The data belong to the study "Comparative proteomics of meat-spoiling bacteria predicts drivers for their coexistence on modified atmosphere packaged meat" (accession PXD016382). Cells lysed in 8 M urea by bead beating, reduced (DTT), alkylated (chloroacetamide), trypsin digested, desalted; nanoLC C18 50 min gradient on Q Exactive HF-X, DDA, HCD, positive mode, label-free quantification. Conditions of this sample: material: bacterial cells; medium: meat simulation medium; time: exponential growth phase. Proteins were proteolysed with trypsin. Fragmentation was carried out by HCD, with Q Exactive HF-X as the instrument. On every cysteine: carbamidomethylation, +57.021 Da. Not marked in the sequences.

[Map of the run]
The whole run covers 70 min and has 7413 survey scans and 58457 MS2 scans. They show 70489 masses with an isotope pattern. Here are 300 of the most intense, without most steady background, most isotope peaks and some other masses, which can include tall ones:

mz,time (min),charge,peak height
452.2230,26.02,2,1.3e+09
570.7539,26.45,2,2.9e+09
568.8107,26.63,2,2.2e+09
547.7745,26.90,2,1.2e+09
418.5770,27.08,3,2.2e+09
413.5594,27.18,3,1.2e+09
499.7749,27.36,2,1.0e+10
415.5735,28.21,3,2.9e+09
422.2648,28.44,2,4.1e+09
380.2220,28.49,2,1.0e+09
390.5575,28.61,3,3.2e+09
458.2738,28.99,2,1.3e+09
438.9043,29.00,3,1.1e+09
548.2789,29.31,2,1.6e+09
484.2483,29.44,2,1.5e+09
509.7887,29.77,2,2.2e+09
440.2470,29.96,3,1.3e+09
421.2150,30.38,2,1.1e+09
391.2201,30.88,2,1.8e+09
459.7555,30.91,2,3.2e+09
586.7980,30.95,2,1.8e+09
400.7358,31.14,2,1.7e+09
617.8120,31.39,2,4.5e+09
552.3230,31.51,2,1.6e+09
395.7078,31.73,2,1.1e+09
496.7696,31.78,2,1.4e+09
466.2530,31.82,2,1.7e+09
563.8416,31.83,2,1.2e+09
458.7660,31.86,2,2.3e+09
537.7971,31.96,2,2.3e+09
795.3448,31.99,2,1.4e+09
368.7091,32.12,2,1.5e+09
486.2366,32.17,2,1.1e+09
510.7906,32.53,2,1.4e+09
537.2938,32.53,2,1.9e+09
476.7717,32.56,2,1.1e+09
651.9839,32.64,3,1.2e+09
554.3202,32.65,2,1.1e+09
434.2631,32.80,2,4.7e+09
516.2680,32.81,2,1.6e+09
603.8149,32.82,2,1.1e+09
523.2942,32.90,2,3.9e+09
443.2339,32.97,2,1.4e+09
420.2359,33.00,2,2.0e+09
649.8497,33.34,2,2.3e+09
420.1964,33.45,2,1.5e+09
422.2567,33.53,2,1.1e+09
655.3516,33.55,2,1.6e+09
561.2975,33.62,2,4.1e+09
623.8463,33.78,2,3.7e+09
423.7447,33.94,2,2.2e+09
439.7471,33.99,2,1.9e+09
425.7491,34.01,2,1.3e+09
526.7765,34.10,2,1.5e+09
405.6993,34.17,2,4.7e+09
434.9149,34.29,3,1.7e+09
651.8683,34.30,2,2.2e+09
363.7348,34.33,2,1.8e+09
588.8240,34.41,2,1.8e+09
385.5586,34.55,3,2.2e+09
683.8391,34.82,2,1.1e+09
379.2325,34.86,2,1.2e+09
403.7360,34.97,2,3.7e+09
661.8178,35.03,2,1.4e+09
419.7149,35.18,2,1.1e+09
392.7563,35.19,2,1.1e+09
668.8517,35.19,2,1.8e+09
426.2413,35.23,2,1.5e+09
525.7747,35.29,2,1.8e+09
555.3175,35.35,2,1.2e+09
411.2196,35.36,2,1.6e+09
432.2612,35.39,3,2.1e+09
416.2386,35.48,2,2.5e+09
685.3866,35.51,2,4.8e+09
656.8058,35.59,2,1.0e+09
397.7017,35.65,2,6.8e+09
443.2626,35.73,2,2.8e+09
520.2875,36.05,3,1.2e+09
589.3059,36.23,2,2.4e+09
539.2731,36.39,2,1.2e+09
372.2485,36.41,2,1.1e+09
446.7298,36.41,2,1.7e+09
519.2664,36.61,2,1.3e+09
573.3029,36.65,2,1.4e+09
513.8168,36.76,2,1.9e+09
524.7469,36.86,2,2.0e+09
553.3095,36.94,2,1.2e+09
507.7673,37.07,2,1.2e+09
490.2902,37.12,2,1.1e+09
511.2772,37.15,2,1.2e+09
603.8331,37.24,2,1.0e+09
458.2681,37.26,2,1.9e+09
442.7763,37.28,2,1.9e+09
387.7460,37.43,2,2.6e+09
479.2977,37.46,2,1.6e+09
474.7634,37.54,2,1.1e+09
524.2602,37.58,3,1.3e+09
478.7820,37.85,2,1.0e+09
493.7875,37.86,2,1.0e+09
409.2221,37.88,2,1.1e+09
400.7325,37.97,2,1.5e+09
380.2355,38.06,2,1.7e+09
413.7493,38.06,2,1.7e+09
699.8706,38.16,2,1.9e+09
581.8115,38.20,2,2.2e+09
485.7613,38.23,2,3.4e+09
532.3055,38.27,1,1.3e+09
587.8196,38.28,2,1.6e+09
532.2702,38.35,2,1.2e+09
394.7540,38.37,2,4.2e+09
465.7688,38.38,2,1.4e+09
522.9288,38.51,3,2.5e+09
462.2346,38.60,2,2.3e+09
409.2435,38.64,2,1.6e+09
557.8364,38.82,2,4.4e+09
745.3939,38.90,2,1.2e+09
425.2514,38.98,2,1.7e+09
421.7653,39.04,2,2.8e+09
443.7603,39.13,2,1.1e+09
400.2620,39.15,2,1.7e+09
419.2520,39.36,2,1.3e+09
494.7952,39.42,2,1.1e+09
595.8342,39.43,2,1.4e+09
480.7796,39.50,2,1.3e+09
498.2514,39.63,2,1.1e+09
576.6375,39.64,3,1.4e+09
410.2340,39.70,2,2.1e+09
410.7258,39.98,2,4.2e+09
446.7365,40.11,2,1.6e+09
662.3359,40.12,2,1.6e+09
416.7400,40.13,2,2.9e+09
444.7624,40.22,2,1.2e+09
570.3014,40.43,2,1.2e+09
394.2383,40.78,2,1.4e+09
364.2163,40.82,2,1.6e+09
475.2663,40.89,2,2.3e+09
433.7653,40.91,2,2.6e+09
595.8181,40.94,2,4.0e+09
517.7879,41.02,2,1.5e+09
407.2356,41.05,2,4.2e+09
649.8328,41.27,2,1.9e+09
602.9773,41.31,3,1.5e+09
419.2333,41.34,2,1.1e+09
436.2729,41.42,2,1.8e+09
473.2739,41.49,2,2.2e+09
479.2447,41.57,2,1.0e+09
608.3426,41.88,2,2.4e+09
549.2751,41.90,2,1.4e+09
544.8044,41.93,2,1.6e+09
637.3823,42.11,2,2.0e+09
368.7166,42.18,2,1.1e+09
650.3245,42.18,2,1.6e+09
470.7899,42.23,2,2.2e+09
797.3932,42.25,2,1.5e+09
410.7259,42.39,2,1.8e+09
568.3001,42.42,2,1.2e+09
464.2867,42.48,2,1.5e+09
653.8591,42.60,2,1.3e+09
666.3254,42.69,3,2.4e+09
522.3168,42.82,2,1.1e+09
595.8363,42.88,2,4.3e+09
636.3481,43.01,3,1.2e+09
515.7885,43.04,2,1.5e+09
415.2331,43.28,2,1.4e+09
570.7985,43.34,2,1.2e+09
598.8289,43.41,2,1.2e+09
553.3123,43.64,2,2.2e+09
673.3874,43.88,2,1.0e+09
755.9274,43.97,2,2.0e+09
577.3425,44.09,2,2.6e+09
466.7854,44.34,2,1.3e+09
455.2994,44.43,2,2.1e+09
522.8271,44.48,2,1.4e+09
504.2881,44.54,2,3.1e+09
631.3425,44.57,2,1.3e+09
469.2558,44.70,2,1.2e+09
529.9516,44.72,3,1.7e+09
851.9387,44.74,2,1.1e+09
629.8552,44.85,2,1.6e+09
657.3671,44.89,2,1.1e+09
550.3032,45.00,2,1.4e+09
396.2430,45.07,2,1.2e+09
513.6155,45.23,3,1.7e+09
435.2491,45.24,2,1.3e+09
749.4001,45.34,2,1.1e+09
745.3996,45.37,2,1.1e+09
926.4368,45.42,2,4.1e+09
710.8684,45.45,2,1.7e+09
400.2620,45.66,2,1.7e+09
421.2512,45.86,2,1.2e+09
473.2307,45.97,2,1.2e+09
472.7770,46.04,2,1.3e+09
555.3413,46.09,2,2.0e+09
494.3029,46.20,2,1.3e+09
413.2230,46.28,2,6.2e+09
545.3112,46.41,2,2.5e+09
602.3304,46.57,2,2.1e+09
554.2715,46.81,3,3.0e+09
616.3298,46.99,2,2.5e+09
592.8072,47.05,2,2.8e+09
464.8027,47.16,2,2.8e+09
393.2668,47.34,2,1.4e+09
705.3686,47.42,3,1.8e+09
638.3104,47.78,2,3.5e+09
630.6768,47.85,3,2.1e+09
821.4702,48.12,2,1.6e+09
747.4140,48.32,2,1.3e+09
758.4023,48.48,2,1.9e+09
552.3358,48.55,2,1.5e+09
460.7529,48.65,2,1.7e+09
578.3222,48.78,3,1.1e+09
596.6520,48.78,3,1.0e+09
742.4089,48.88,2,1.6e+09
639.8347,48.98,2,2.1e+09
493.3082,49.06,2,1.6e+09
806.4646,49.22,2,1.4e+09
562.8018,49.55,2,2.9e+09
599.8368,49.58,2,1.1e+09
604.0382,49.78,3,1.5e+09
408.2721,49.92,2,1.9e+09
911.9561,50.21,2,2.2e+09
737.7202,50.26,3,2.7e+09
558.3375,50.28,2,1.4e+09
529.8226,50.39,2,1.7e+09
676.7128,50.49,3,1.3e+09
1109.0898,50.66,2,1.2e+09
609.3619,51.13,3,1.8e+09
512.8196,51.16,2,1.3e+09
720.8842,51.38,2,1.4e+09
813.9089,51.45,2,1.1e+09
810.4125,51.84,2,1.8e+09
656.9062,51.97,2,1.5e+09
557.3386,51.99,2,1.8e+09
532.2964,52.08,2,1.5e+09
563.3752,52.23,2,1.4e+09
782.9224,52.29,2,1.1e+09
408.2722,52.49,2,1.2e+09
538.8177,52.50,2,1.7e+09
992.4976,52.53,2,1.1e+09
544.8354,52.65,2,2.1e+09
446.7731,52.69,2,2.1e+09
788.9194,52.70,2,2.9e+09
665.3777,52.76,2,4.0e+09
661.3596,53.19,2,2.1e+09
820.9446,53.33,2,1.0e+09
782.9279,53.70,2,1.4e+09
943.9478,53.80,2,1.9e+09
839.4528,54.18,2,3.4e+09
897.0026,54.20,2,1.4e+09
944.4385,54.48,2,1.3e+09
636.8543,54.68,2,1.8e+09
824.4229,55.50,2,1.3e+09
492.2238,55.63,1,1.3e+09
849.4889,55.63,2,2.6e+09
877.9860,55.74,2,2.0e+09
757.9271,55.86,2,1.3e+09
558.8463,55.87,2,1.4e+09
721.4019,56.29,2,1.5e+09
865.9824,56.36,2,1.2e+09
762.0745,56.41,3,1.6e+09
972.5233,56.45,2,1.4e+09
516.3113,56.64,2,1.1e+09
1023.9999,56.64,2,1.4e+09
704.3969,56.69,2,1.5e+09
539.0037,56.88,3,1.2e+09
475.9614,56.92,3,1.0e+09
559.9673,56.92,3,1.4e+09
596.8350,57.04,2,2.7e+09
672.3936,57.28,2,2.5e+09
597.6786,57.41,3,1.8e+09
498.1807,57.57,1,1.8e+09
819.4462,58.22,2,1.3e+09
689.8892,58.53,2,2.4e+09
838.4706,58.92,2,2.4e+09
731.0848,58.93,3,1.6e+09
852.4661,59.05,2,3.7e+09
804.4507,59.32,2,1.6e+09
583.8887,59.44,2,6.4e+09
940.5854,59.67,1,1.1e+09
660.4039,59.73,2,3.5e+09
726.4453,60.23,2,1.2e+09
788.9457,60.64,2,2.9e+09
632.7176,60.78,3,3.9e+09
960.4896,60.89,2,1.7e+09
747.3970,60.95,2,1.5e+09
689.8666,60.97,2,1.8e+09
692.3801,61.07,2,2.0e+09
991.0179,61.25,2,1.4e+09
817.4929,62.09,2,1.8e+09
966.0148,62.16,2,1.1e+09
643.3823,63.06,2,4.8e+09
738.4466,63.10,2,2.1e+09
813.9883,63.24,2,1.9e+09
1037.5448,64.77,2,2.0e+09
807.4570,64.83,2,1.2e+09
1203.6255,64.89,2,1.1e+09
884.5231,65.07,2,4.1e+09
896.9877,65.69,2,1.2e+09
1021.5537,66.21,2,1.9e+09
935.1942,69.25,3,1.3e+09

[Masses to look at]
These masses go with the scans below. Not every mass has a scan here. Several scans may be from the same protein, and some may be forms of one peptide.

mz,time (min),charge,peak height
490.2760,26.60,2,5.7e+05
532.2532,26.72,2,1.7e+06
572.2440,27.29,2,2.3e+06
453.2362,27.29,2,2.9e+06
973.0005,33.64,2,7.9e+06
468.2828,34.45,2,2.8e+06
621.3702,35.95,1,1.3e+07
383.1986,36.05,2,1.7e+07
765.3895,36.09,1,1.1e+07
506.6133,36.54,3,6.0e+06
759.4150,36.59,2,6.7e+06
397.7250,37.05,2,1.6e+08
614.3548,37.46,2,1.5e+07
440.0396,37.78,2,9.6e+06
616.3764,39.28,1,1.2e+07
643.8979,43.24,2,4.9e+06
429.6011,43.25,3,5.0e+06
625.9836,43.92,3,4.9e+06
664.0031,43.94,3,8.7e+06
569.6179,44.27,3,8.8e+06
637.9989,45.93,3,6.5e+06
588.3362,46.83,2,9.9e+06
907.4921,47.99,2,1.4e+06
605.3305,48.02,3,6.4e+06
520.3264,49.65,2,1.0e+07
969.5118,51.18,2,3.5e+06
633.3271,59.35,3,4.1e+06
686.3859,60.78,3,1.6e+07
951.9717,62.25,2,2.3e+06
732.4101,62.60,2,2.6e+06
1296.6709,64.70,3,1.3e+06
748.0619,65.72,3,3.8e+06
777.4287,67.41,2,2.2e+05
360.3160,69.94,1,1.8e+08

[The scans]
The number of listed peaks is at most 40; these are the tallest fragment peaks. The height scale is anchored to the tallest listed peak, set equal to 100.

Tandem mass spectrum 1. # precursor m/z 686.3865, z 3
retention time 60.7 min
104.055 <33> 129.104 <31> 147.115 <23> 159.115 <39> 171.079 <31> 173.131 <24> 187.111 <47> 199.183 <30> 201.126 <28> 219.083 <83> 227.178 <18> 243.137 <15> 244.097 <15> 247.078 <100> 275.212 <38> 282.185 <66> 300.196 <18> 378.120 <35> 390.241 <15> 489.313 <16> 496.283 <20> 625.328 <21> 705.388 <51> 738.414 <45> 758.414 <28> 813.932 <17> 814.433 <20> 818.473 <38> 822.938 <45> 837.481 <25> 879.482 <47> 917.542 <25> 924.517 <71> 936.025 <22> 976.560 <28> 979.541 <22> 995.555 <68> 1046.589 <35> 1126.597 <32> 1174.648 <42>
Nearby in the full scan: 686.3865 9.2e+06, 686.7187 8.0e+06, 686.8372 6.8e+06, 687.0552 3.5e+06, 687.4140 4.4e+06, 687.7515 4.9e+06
Match: VSLLENNIQEVISEVDKK
How sure: very high
Fragment annotation: y1-H2O 129.104 | y1 147.115 | a2 159.115 | SL-CO internal 173.131 | b2 187.111 | LL-CO internal 199.183 | SL internal 201.126 | LL internal 227.178 | LE internal 243.137 | EN internal 244.097 | y2 275.212 | b3-H2O 282.185 | b3 300.196 | y3 390.241 | y4 489.313 | y6 705.388 | y13++ 758.414 | y14-H2O++ 813.932 | y14-H2O++ isotope 814.433 | y7 818.473 | y14++ 822.938 | y15++ 879.482 | y8 917.542 | y16++ 936.025 | y17++ 979.541 | y9 1046.589 | y10 1174.648
Likely co-fragmented peptide: DMMASVLETTFK, 2+, precursor 686.84. Ions: b2 247.078 | b3 378.120 | y4 496.283 | y5 625.328 | y6 738.414 | y7 837.481 | y8 924.517 | y9 995.555 | y10 1126.597

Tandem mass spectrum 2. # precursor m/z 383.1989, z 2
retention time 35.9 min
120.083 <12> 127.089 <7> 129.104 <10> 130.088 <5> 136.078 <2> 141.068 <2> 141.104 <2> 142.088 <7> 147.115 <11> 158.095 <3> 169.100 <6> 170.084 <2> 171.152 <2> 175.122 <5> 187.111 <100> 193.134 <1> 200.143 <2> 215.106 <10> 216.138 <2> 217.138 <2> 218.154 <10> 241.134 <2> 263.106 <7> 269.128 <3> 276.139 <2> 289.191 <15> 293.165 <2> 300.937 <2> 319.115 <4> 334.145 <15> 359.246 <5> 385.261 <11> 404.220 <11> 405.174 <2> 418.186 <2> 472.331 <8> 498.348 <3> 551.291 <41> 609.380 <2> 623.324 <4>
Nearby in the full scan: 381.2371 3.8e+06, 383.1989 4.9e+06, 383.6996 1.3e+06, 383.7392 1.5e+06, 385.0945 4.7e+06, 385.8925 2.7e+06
Match: DVFDAAK
How sure: high
Fragment annotation: imm F 120.083 | y1-H2O 129.104 | y1-NH3 130.088 | y1 147.115 | a2 187.111 | y2-H2O 200.143 | b2 215.106 | y2 218.154 | FD internal 263.106 | y3 289.191 | FDA internal 334.145 | y4 404.220 | y5 551.291

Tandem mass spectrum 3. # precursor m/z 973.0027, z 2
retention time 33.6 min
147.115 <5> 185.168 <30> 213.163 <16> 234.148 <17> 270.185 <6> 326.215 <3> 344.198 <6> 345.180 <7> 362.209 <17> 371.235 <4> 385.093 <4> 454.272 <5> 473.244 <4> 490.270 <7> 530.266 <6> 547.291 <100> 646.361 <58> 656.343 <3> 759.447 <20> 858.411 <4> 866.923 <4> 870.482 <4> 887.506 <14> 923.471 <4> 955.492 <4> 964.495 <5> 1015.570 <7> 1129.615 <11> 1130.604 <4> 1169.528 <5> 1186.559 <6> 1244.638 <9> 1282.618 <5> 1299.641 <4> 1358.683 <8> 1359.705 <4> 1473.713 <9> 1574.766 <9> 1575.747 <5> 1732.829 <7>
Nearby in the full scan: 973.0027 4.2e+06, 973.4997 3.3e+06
Match: VIGTTDNDNQQIVGQQSK
How sure: very high
Fragment annotation: y1 147.115 | a2 185.168 | b2 213.163 | y2 234.148 | b3 270.185 | y3-H2O 344.198 | y3-NH3 345.180 | y3 362.209 | b4 371.235 | b5-H2O 454.272 | y4-NH3 473.244 | y4 490.270 | y5-NH3 530.266 | y5 547.291 | y6 646.361 | y7 759.447 | y16-NH3++ 858.411 | y16++ 866.923 | y8-NH3 870.482 | y8 887.506 | y17++ 923.471 | y9 1015.570 | y10 1129.615 | b11-NH3 1169.528 | b11 1186.559 | y11 1244.638 | b12-NH3 1282.618 | b12 1299.641 | y12 1358.683 | y13 1473.713 | y14 1574.766 | y16 1732.829

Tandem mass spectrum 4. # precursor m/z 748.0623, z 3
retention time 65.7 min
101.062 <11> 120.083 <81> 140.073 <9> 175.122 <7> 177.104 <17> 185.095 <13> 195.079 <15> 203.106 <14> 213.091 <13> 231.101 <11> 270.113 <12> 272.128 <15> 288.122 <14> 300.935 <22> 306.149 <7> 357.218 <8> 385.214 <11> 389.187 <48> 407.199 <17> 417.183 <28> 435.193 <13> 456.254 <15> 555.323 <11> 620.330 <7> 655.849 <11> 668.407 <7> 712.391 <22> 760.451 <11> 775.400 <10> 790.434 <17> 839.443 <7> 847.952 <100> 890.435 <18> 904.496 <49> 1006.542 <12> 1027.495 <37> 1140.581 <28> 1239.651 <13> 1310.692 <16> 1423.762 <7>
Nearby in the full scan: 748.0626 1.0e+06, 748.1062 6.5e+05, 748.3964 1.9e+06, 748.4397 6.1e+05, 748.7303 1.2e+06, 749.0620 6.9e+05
Match: ETGFIN[+0.9840]GVIAVLHDITEQER
How sure: very high
Fragment annotation: imm F 120.083 | y1 175.122 | a2 203.106 | b2-H2O 213.091 | b2 231.101 | b3-H2O 270.113 | N[+0.9840]GV internal 272.128 | b3 288.122 | TGF internal 306.149 | IN[+0.9840]GV internal 385.214 | a4 407.199 | b4-H2O 417.183 | b4 435.193 | y10++ 620.330 | y11++ 655.849 | y12++ 712.391 | y6 775.400 | y14++ 790.434 | y15-NH3++ 839.443 | y15++ 847.952 | y7 890.435 | y16++ 904.496 | y18++ 1006.542 | y8 1027.495 | y9 1140.581 | y10 1239.651 | y11 1310.692

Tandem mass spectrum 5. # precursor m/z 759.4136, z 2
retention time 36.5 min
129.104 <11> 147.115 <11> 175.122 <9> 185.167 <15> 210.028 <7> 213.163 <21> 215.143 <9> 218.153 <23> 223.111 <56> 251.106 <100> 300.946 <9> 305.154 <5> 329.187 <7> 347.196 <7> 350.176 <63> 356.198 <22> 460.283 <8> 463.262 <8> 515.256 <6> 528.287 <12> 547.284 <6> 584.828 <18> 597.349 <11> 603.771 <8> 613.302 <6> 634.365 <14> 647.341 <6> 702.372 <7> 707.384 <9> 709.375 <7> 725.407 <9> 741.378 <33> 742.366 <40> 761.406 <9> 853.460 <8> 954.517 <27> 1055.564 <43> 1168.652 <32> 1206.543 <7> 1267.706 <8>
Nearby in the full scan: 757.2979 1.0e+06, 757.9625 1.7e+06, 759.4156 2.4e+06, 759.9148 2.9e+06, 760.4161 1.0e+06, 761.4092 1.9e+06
Match: SYVLTTQQHLEAK
How sure: very high
Fragment annotation: y1-H2O 129.104 | y1 147.115 | VL-CO internal 185.167 | VL internal 213.163 | LT internal 215.143 | y2 218.153 | a2 223.111 | b2 251.106 | y3-H2O 329.187 | y3 347.196 | b3 350.176 | y4 460.283 | b4 463.262 | y9++ 528.287 | y10++ 584.828 | y5 597.349 | y11++ 634.365 | y6 725.407 | y7 853.460 | y8 954.517 | y9 1055.564 | y10 1168.652 | y11 1267.706

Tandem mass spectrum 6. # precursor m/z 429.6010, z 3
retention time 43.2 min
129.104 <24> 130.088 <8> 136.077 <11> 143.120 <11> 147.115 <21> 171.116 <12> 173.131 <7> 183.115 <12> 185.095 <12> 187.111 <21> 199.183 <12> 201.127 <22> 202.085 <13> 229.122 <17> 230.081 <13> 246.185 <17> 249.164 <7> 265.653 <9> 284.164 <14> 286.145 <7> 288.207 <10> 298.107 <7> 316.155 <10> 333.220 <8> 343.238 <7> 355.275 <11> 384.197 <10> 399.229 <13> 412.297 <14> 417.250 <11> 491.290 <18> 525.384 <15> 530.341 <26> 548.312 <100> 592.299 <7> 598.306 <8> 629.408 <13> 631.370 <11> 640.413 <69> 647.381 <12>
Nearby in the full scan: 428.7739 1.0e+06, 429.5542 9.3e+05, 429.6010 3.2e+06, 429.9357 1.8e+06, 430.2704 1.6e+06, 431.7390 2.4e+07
Match: KLIGIDVGGTSVK
How sure: very high
Fragment annotation: y1-H2O 129.104 | y1-NH3 130.088 | IG-CO internal 143.120 | y1 147.115 | IG internal 171.116 | SV internal 187.111 | ID-CO internal 201.127 | ID internal 229.122 | y2 246.185 | y6-H2O++ 265.653 | GID internal 286.145 | y3 333.220 | b3 355.275 | IGID internal 399.229 | b4 412.297 | y5 491.290 | b5 525.384 | y6 548.312 | b6 640.413 | y7 647.381

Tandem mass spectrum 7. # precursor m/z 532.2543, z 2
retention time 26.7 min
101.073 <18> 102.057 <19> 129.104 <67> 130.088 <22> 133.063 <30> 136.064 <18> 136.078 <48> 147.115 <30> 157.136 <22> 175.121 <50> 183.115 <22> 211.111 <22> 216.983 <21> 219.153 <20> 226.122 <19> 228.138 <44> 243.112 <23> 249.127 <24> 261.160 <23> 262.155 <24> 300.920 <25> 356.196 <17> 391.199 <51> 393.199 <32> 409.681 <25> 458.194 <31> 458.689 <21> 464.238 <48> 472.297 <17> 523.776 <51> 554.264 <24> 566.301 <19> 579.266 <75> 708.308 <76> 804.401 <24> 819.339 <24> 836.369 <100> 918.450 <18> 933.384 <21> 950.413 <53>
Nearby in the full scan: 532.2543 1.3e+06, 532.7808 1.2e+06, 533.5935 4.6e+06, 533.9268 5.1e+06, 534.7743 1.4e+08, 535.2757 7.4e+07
Match: INQEDAMSR
How sure: very high
Fragment annotation: imm Q 101.073 | imm E 102.057 | y1 175.121 | b2-NH3 211.111 | b2 228.138 | NQ internal 243.112 | y2 262.155 | b3 356.196 | y3 393.199 | y7-H2O++ 409.681 | y4 464.238 | y5 579.266 | y6 708.308 | y7-NH3 819.339 | y7 836.369 | y8-NH3 933.384 | y8 950.413

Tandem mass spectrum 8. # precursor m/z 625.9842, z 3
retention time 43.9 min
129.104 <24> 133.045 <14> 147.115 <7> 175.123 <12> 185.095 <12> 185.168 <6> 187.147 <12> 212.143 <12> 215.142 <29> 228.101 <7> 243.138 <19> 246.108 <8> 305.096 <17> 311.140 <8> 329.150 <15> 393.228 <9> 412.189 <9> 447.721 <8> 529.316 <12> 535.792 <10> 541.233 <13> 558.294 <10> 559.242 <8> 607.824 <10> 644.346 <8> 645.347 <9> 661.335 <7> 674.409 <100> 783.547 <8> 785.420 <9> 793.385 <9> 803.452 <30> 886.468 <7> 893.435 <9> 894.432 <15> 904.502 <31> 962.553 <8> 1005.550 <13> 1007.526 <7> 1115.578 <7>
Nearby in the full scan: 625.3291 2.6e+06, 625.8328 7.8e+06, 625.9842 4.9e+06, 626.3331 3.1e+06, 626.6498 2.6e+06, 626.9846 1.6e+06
Match: SGCLETIASATGVM[+15.9949]HVAR
How sure: low
Fragment annotation: imm C(cam) 133.045 | y1 175.123 | b3 305.096 | y11++ 558.294 | y7 785.420 | y8 886.468 | y11 1115.578
Likely co-fragmented peptide: SGTTTEPAIAFR, 2+, precursor 625.83. Ions: y3 393.228 | y6 674.409 | y7 803.452 | y8 904.502 | y9 1005.550

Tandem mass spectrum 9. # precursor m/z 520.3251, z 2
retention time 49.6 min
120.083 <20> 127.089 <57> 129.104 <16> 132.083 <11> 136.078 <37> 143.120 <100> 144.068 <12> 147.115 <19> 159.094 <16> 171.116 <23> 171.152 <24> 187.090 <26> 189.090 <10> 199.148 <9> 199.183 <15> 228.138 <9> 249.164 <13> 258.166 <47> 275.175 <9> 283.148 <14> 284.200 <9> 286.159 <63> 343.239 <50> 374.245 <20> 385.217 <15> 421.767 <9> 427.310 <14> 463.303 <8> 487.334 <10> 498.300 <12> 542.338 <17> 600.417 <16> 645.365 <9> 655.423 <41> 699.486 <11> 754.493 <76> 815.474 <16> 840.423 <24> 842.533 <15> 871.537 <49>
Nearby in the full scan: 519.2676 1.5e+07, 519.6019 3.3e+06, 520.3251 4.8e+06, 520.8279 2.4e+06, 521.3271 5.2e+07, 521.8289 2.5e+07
Match: VWVLAQPVK
How sure: very high
Fragment annotation: y1-H2O 129.104 | y1 147.115 | imm W 159.094 | a2 258.166 | VLA internal 284.200 | b2 286.159 | y3 343.239 | y5 542.338 | y6 655.423 | y7 754.493

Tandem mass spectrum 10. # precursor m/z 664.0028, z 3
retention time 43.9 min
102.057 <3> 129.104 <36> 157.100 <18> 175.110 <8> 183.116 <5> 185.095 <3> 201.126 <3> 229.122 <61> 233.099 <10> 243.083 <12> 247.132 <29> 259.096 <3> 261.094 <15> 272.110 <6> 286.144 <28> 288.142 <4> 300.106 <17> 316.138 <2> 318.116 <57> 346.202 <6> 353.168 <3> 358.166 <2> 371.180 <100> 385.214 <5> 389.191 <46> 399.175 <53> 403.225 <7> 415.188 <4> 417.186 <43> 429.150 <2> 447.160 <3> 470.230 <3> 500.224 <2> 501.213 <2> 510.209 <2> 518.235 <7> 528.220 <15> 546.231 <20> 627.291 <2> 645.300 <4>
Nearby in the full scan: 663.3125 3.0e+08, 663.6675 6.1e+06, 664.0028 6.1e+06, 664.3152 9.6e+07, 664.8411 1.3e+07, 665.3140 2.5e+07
Match: no peptide assigned

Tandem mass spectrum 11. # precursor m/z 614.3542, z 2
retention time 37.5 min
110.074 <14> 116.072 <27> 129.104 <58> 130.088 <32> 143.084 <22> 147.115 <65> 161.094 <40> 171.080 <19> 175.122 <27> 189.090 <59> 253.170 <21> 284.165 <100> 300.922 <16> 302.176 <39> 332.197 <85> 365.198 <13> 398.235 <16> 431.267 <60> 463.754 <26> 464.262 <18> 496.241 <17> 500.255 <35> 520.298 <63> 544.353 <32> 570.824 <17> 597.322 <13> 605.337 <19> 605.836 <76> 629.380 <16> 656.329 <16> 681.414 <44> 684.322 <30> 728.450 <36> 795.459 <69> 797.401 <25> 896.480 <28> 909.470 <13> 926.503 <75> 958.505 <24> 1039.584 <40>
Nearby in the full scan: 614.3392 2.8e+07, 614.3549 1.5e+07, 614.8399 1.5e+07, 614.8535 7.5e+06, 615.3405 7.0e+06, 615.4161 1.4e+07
Match: LRDDVLLNNR
How sure: high
Fragment annotation: y1 175.122 | b2-NH3 253.170 | b4 500.255 | precursor-H2O++ 605.337 | precursor-NH3++ 605.836 | y5 629.380 | y6 728.450 | y8 958.505
Likely co-fragmented peptide: STLMNHIVGQK, 2+, precursor 614.34. Ions: y1 147.115 | b2 189.090 | b3 302.176 | y3 332.197 | y4 431.267 | y5 544.353 | y6 681.414 | b6 684.322 | y7 795.459 | b8 896.480 | y8 926.503 | y9 1039.584

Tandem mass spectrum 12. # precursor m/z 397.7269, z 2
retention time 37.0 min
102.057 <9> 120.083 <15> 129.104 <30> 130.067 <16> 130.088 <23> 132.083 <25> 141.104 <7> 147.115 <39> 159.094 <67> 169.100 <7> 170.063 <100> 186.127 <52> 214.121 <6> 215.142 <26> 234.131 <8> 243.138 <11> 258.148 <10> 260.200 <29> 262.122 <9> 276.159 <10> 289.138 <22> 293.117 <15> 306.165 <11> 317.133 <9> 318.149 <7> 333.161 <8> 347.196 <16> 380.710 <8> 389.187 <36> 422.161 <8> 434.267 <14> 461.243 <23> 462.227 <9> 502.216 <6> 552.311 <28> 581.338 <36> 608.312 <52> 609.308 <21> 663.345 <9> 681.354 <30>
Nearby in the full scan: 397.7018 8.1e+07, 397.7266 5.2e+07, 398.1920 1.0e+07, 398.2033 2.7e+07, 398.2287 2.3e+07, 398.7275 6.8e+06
Match: NVFSTVK
How sure: low
Fragment annotation: imm F 120.083 | y1-NH3 130.088 | y1 147.115 | a2 186.127 | b2 214.121 | y4 434.267 | y5 581.338

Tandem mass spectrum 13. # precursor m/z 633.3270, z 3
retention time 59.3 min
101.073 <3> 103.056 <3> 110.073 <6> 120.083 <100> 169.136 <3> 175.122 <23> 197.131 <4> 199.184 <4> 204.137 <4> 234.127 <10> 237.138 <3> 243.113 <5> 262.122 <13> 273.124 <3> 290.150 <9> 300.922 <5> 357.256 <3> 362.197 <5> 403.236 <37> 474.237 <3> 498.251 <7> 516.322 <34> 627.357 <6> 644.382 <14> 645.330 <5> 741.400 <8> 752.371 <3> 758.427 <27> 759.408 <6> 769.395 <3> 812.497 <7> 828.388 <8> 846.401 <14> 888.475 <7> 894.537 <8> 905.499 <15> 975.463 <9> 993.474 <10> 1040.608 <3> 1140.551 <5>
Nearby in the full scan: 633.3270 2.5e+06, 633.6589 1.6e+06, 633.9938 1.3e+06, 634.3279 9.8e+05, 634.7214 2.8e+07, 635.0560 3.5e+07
Match: NFVHFNSFFNQIIDR
How sure: very high
Fragment annotation: imm Q 101.073 | imm H 110.073 | imm F 120.083 | y1 175.122 | a2 234.127 | VH internal 237.138 | NQ internal 243.113 | b2 262.122 | y2-NH3 273.124 | y2 290.150 | y3 403.236 | b4 498.251 | y4 516.322 | y5-NH3 627.357 | y5 644.382 | b5 645.330 | y6-NH3 741.400 | y6 758.427 | y12++ 769.395 | b7-H2O 828.388 | b7 846.401 | y7-NH3 888.475 | y7 905.499 | b8-H2O 975.463 | b8 993.474 | b9 1140.551

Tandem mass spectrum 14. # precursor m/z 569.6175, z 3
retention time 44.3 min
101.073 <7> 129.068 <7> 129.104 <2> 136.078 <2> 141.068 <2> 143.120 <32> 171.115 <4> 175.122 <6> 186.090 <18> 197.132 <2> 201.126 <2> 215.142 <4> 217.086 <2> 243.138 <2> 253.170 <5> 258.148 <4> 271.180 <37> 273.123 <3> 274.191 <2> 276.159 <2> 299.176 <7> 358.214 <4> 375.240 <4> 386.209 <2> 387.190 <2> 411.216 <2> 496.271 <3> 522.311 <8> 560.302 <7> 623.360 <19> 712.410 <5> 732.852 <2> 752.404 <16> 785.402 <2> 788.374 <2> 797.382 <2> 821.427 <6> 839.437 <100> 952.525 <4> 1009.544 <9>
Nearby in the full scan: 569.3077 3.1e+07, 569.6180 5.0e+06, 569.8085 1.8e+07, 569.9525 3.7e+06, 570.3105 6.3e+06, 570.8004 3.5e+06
Match: IESDHTYETLLEEK
How sure: low
Fragment annotation: imm Y 136.078 | a2 215.142 | b2 243.138 | y2-H2O 258.148 | y2 276.159 | y3-H2O 387.190 | y12++ 732.852 | y13-H2O++ 788.374 | y13++ 797.382

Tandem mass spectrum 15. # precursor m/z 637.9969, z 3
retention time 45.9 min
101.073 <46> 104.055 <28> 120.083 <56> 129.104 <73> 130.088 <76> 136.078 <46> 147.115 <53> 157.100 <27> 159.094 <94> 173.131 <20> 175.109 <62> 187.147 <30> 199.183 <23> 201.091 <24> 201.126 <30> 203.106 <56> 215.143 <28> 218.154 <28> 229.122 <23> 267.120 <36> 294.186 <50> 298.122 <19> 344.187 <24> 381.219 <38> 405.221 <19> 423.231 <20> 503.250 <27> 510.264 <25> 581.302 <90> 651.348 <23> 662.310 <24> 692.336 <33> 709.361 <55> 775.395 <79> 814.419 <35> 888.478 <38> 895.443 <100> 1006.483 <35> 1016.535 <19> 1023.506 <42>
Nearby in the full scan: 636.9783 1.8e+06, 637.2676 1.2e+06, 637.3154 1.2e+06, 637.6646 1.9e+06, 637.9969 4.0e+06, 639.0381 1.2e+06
Match: TTTDKDLIQWQAEYAK at M+1
How sure: very high
Fragment annotation: imm Q 101.073 | y1-H2O 129.104 | y1-NH3 130.088 | imm Y 136.078 | y1 147.115 | imm W 159.094 | a2 175.109 | AE internal 201.091 | y2-NH3 201.126 | b2 203.106 | y2 218.154 | DL internal 229.122 | y3 381.219 | y8-H2O++ 503.250 | y4 510.264 | y5 581.302 | b6 662.310 | y6-NH3 692.336 | y6 709.361 | b7 775.395 | b8 888.478 | y7 895.443 | y8-NH3 1006.483 | b9 1016.535 | y8 1023.506

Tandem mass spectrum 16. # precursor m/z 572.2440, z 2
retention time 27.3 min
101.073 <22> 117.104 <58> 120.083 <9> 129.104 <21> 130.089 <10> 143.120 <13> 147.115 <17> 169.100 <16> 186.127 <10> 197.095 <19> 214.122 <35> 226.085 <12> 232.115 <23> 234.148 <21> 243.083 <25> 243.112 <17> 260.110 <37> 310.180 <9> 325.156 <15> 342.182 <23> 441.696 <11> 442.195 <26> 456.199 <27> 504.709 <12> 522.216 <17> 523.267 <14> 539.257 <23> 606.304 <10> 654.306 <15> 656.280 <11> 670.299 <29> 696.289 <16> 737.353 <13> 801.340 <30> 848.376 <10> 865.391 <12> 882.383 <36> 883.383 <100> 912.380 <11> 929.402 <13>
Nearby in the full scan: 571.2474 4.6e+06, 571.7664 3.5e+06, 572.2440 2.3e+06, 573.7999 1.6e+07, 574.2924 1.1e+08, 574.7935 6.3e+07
Match: ENGFACTCGK
How sure: low
Fragment annotation: imm F 120.083 | y1-NH3 130.089 | y1 147.115 | b2-H2O 226.085 | y6 696.289

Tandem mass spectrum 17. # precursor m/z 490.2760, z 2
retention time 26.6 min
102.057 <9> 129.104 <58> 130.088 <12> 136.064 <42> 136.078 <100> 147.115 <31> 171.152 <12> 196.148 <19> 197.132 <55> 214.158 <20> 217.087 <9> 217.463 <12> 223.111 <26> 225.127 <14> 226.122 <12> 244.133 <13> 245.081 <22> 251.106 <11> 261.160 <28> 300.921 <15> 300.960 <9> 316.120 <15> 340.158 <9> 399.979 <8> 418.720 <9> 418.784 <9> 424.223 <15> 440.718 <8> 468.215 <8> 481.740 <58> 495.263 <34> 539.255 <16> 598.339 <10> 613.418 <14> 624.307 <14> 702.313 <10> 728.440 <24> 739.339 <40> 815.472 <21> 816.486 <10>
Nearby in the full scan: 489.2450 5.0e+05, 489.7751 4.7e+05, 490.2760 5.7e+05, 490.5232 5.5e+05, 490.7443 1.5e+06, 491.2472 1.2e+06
Match: unknown

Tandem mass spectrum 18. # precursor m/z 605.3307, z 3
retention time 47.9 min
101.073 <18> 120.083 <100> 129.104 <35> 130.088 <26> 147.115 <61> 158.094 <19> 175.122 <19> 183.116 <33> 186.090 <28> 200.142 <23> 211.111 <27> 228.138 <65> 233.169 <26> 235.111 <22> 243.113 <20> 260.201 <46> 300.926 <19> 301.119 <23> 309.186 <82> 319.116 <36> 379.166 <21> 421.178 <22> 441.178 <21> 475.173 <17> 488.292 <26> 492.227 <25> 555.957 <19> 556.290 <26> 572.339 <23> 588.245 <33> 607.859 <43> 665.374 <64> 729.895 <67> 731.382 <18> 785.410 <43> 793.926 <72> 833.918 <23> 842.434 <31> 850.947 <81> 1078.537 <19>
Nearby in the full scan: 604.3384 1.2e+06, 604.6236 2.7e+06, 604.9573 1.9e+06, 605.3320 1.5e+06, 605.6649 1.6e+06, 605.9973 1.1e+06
Match: INQEDAMSRPIAEVLK
How sure: very high
Fragment annotation: imm Q 101.073 | y1-H2O 129.104 | y1-NH3 130.088 | y1 147.115 | a2 200.142 | b2-NH3 211.111 | b2 228.138 | NQ internal 243.113 | y2 260.201 | y10++ 572.339 | y11++ 607.859 | y12++ 665.374 | y13++ 729.895 | y14-NH3++ 785.410 | y14++ 793.926 | y15-NH3++ 842.434 | y15++ 850.947

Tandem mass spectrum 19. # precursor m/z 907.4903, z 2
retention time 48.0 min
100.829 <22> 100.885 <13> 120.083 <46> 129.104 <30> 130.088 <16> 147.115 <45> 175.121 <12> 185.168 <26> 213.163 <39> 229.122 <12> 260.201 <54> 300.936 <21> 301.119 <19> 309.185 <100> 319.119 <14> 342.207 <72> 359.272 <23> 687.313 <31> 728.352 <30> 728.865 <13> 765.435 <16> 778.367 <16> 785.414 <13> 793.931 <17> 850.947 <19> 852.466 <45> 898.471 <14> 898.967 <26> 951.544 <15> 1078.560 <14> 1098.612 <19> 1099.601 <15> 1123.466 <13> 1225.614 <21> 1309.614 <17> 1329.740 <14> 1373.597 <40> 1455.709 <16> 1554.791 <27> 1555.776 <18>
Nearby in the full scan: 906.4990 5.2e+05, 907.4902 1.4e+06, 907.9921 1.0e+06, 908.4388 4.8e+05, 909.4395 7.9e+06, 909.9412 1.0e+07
Same neutral mass as scan 18, at another charge and at about the same time. Recurring here: that scan's y1, y2, y14++ and y15++.
Match: INQEDAMSRPIAEVLK
How sure: high
Fragment annotation: y1-H2O 129.104 | y1-NH3 130.088 | y1 147.115 | y2 260.201 | EVL internal 342.207 | y3 359.272 | y14-NH3++ 785.414 | y14++ 793.931 | y15++ 850.947 | y12 1329.740 | b13 1455.709 | b14 1554.791

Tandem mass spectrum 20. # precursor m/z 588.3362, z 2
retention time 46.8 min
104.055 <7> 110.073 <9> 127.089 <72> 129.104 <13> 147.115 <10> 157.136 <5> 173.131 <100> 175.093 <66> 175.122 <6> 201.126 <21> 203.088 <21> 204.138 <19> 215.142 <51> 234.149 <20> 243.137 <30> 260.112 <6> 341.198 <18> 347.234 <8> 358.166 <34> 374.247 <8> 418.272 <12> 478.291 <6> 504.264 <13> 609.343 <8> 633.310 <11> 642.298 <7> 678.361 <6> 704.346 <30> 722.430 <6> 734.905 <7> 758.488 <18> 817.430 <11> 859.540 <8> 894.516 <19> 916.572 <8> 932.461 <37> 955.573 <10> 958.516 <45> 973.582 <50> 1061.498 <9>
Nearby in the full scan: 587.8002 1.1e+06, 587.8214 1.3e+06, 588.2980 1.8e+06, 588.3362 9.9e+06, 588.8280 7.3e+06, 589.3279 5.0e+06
Match: AMGGTGLGLAISK
How sure: very high
Fragment annotation: imm M 104.055 | y1-H2O 129.104 | y1 147.115 | a2 175.093 | b2 203.088 | y2 234.149 | b3 260.112 | y3 347.234 | y4 418.272 | y11-H2O++ 478.291 | y8 758.488 | y9 859.540 | y11-H2O 955.573 | y11 973.582

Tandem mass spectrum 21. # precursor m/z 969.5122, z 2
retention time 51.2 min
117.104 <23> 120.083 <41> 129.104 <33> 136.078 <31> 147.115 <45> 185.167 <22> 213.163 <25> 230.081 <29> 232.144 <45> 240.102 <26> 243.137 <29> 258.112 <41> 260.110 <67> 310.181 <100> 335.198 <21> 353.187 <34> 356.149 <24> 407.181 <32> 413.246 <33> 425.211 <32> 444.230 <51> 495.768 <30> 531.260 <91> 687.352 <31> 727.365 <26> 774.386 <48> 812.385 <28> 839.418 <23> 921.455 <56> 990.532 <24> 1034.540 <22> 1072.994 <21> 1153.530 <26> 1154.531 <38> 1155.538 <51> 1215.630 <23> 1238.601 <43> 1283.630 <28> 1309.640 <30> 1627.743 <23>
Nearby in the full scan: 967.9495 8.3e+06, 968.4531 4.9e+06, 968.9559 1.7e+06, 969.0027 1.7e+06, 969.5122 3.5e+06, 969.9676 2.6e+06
Match: IVEALQQDDVVYQNFR at M+1
How sure: very low
Fragment annotation: imm F 120.083 | imm Y 136.078 | a2 185.167 | b2 213.163 | b4 413.246 | y5 727.365 | y9 1155.538

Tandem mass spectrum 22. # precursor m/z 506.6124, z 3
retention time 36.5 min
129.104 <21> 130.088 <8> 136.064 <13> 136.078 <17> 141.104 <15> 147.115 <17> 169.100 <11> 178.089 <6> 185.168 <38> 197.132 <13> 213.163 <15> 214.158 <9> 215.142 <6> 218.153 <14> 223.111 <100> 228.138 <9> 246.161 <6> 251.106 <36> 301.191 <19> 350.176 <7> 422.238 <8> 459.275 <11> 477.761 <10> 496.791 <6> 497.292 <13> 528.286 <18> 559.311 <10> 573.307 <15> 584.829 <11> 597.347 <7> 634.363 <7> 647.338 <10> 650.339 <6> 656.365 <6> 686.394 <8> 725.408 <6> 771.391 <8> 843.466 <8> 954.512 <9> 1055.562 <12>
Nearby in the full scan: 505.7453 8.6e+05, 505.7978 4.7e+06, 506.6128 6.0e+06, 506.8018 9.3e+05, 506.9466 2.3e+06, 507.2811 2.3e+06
Same neutral mass as scan 5, at another charge and at about the same time. Recurring here: scan 5's y2, y5, y6, y8, y9, y9++, y10++ and y11++.
Match: SYVLTTQQHLEAK
How sure: very high
Fragment annotation: y1-H2O 129.104 | y1-NH3 130.088 | imm Y 136.078 | y1 147.115 | VL-CO internal 185.168 | LT-H2O internal 197.132 | VL internal 213.163 | LT internal 215.142 | y2 218.153 | a2 223.111 | b2 251.106 | b3 350.176 | y8++ 477.761 | y9++ 528.286 | y10++ 584.829 | y5 597.347 | y11++ 634.363 | y6 725.408 | y8 954.512 | y9 1055.562

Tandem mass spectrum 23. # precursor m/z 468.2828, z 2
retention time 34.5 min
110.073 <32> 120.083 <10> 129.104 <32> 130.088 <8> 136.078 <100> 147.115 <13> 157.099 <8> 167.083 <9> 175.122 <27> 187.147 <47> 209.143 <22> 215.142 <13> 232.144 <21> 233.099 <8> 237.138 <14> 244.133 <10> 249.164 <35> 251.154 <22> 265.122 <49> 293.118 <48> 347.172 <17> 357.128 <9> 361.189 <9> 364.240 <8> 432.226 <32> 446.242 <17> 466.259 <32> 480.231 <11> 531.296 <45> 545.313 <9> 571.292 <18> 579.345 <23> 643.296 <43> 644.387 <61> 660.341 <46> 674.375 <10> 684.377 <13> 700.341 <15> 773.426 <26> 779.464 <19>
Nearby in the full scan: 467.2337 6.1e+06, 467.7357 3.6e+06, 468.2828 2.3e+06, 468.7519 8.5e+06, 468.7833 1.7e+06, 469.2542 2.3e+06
Match: GVSLIGPHR
How sure: very high
Fragment annotation: imm H 110.073 | a2 129.104 | b2 157.099 | y1 175.122 | b3 244.133 | y4 466.259 | y5 579.345 | y7 779.464
Likely co-fragmented peptide: YEIVAGER, 2+, precursor 468.75. Ions: b2 293.118 | y3 361.189 | y4 432.226 | y5 531.296 | y6 644.387 | y7 773.426

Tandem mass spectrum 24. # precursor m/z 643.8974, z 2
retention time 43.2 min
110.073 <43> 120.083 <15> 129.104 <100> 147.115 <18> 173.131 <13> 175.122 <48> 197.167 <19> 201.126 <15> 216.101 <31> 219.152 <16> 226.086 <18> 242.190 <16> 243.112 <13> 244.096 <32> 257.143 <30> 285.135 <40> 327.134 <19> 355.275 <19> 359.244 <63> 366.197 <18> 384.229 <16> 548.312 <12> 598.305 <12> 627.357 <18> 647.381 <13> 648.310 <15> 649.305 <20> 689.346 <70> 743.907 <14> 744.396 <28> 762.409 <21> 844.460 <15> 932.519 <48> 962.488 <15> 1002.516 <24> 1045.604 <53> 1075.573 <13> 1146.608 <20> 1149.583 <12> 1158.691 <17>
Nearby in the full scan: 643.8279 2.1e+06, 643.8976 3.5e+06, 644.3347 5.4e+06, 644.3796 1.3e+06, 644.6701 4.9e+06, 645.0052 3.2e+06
The same neutral mass as scan 6, at another charge and at about the same time. Recurring here: that scan's b3, y1, y6 and y7.
Match: KLIGIDVGGTSVK
How sure: very high
Fragment annotation: y1-H2O 129.104 | y1 147.115 | GGT internal 216.101 | b2 242.190 | b3 355.275 | y6 548.312 | y7 647.381 | y8-H2O 744.396 | y8 762.409 | y10 932.519 | y11 1045.604 | y12 1158.691

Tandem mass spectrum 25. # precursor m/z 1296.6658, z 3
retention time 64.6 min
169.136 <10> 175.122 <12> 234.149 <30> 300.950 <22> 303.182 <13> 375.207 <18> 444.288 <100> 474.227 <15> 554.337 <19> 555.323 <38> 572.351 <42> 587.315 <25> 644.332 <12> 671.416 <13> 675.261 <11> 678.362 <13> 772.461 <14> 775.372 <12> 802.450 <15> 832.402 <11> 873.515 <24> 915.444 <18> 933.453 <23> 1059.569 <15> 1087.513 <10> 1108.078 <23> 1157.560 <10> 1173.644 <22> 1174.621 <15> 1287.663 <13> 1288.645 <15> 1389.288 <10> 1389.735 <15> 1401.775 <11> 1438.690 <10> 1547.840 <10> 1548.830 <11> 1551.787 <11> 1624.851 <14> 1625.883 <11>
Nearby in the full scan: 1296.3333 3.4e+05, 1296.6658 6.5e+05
Match: SDITGIGMGTP[+15.9949]GSINYTDGTVVNAFNLNWTTVQPISK at M+3
How sure: high
Fragment annotation: y2 234.149 | FNL internal 375.207 | y4 444.288 | b5 474.227 | y5-H2O 554.337 | y5-NH3 555.323 | y5 572.351 | b6 587.315 | b7 644.332 | y6 671.416 | y7 772.461 | b8 775.372 | b9 832.402 | y8 873.515 | b10-H2O 915.444 | b10 933.453 | y10 1173.644 | y13 1547.840

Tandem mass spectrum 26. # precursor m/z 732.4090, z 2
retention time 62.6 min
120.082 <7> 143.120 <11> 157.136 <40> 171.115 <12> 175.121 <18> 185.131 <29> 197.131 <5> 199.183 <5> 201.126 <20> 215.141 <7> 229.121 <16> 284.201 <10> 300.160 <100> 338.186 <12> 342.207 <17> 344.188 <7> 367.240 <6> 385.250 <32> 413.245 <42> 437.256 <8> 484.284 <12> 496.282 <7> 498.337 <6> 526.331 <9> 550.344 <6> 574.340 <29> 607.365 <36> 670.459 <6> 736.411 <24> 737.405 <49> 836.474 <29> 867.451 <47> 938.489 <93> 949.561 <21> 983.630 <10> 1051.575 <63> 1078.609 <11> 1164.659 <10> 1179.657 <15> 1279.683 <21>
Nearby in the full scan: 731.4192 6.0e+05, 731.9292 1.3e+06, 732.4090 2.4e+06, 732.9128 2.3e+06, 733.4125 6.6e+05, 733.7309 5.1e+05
Match: AIDILAMEGLVYR
How sure: very high
Fragment annotation: a2 157.136 | y1 175.121 | b2 185.131 | ID-CO internal 201.126 | ID internal 229.121 | b3 300.160 | y2 338.186 | IDI internal 342.207 | b4 413.245 | y3 437.256 | a5 498.337 | b5 526.331 | y4 550.344 | y5 607.365 | y6 736.411 | y7 867.451 | y8 938.489 | y9 1051.575 | y10 1164.659 | y11 1279.683
Likely co-fragmented peptide: GLLTELVYGTIQR, 2+, precursor 731.93. Ions: b2 171.115 | b3 284.201 | b4 385.250 | y5 574.340 | y6 737.405 | y7 836.474 | y8 949.561 | y9 1078.609 | y10 1179.657

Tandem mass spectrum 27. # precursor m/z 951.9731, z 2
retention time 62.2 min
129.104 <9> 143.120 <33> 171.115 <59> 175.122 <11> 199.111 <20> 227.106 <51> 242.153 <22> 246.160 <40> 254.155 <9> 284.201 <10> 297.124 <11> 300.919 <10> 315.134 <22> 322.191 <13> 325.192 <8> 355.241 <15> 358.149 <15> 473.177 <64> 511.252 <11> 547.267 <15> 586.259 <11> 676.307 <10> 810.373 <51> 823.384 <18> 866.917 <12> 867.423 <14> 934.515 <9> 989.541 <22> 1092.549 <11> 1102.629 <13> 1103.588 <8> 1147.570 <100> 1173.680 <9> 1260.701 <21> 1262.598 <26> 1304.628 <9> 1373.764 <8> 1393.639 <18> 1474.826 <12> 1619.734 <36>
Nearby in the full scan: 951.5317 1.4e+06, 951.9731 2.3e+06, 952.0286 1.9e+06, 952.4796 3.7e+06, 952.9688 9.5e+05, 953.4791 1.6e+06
Match: AVLPEMDPNLFEWDAR
How sure: very high
Fragment annotation: a2 143.120 | b2 171.115 | y1 175.122 | PE-CO internal 199.111 | PE internal 227.106 | y2 246.160 | b3 284.201 | PNL internal 325.192 | PEM internal 358.149 | PEMD internal 473.177 | y4 547.267 | y13++ 810.373 | y6 823.384 | y14++ 866.917 | y14++ isotope 867.423 | y9 1147.570 | y10 1262.598 | y11 1393.639 | y13 1619.734
Likely co-fragmented peptide: EANITLSAISQSINALEK, 2+, precursor 951.52. Ions: b3 315.134 | y9 989.541 | y10 1102.629 | y12 1260.701 | y14 1474.826

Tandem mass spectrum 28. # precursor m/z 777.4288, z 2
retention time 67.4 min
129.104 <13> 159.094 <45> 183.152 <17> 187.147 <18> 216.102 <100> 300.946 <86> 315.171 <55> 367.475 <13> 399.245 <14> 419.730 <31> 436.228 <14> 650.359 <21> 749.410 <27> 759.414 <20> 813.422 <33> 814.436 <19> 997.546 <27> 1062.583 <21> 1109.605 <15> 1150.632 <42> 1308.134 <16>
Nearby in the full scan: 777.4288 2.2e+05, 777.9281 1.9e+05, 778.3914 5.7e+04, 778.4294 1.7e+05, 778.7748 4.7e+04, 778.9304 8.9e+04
Match: TNVLEAIYTLAM[+15.9949]AK
How sure: high
Fragment annotation: y1-H2O 129.104 | b2 216.102 | b3 315.171 | y4 436.228 | y6 650.359 | y7 813.422 | y9 997.546

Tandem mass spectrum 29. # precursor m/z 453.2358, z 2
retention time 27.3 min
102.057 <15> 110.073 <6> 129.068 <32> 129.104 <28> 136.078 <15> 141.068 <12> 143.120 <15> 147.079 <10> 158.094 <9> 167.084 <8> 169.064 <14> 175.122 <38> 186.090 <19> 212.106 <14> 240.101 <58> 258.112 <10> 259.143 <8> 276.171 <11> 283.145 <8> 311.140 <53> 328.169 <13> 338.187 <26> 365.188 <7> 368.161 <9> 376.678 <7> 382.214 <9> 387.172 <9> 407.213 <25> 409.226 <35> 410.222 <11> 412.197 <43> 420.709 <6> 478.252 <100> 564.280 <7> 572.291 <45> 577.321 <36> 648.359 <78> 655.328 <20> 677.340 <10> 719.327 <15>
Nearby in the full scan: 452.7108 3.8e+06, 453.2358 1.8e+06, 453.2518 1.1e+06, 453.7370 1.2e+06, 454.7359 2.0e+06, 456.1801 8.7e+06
Match: EQAVAMTR
How sure: very high
Fragment annotation: a1 102.057 | y1-NH3 158.094 | y1 175.122 | b2-H2O 240.101 | b2 258.112 | y2-NH3 259.143 | y2 276.171 | b3-H2O 311.140 | y3 407.213 | y4 478.252 | y5 577.321 | y6 648.359

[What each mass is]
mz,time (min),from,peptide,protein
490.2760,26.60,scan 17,unassigned,-
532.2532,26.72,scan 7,INQEDAMSR,walK
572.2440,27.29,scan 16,ENGFACTCGK (uncertain),"glcK, if the peptide is right"
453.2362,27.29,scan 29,EQAVAMTR,walK
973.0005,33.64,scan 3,VIGTTDNDNQQIVGQQSK,walK
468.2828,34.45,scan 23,GVSLIGPHR,recF
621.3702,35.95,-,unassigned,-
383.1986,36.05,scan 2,DVFDAAK,glcK
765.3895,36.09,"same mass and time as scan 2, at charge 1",DVFDAAK,glcK
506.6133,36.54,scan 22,SYVLTTQQHLEAK,Dihydrofolate reductase (A0A1D2LP81)
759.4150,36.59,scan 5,SYVLTTQQHLEAK,Dihydrofolate reductase (A0A1D2LP81)
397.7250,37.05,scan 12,NVFSTVK (only a guess),"glcK, if the peptide is right"
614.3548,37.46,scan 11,LRDDVLLNNR,glcK
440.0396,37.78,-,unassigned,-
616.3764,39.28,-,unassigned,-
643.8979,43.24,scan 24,KLIGIDVGGTSVK,glcK
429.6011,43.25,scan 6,KLIGIDVGGTSVK,glcK
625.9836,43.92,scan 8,SGCLETIASATGVM[+15.9949]HVAR (uncertain),"glcK, if the peptide is right"
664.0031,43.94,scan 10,unassigned,-
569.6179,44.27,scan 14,IESDHTYETLLEEK (uncertain),"walK, if the peptide is right"
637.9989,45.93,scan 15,TTTDKDLIQWQAEYAK at M+1,recF
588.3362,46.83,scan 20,AMGGTGLGLAISK,walK
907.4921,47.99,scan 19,INQEDAMSRPIAEVLK,walK
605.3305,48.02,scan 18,INQEDAMSRPIAEVLK,walK
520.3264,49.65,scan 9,VWVLAQPVK,walK
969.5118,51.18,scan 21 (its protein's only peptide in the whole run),IVEALQQDDVVYQNFR at M+1 (only a guess),"Thymidylate synthase (A0A1D2LPA5), if the peptide is right (rests on one peptide)"
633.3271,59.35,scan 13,NFVHFNSFFNQIIDR,walK
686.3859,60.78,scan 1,VSLLENNIQEVISEVDKK,walK
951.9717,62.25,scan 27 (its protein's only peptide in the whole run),AVLPEMDPNLFEWDAR,Thymidylate synthase (A0A1D2LPA5) (rests on one peptide)
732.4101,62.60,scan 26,AIDILAMEGLVYR,gmuR
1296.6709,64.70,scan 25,SDITGIGMGTP[+15.9949]GSINYTDGTVVNAFNLNWTTVQPISK at M+3,glcK
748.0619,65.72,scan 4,ETGFIN[+0.9840]GVIAVLHDITEQER,walK
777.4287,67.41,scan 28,TNVLEAIYTLAM[+15.9949]AK,recF
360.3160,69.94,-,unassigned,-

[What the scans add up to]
- Scans 1, 3, 4, 7, 9, 13, 18, 19, 20 and 29: 9 peptides of histidine kinase (walK, A0A1D2K437). These scans cover residues 53-70, 112-129, 156-164, 224-231, 307-322, 362-381, 459-473 and 567-579 of its 619 residues. Scan 14 may belong here too.
- Scans 2, 6, 11, 24 and 25: 4 peptides of Glucokinase (glcK, A0A1D2LU08). These scans cover residues 4-16, 63-99, 211-220 and 225-231 of its 321 residues. Scans 8, 12 and 16 may belong here too.
- Scans 15, 23 and 28: 3 peptides of DNA replication and repair protein RecF (recF, A0A1D2LGQ6). These scans cover residues 37-50, 54-69 and 263-271 of its 383 residues.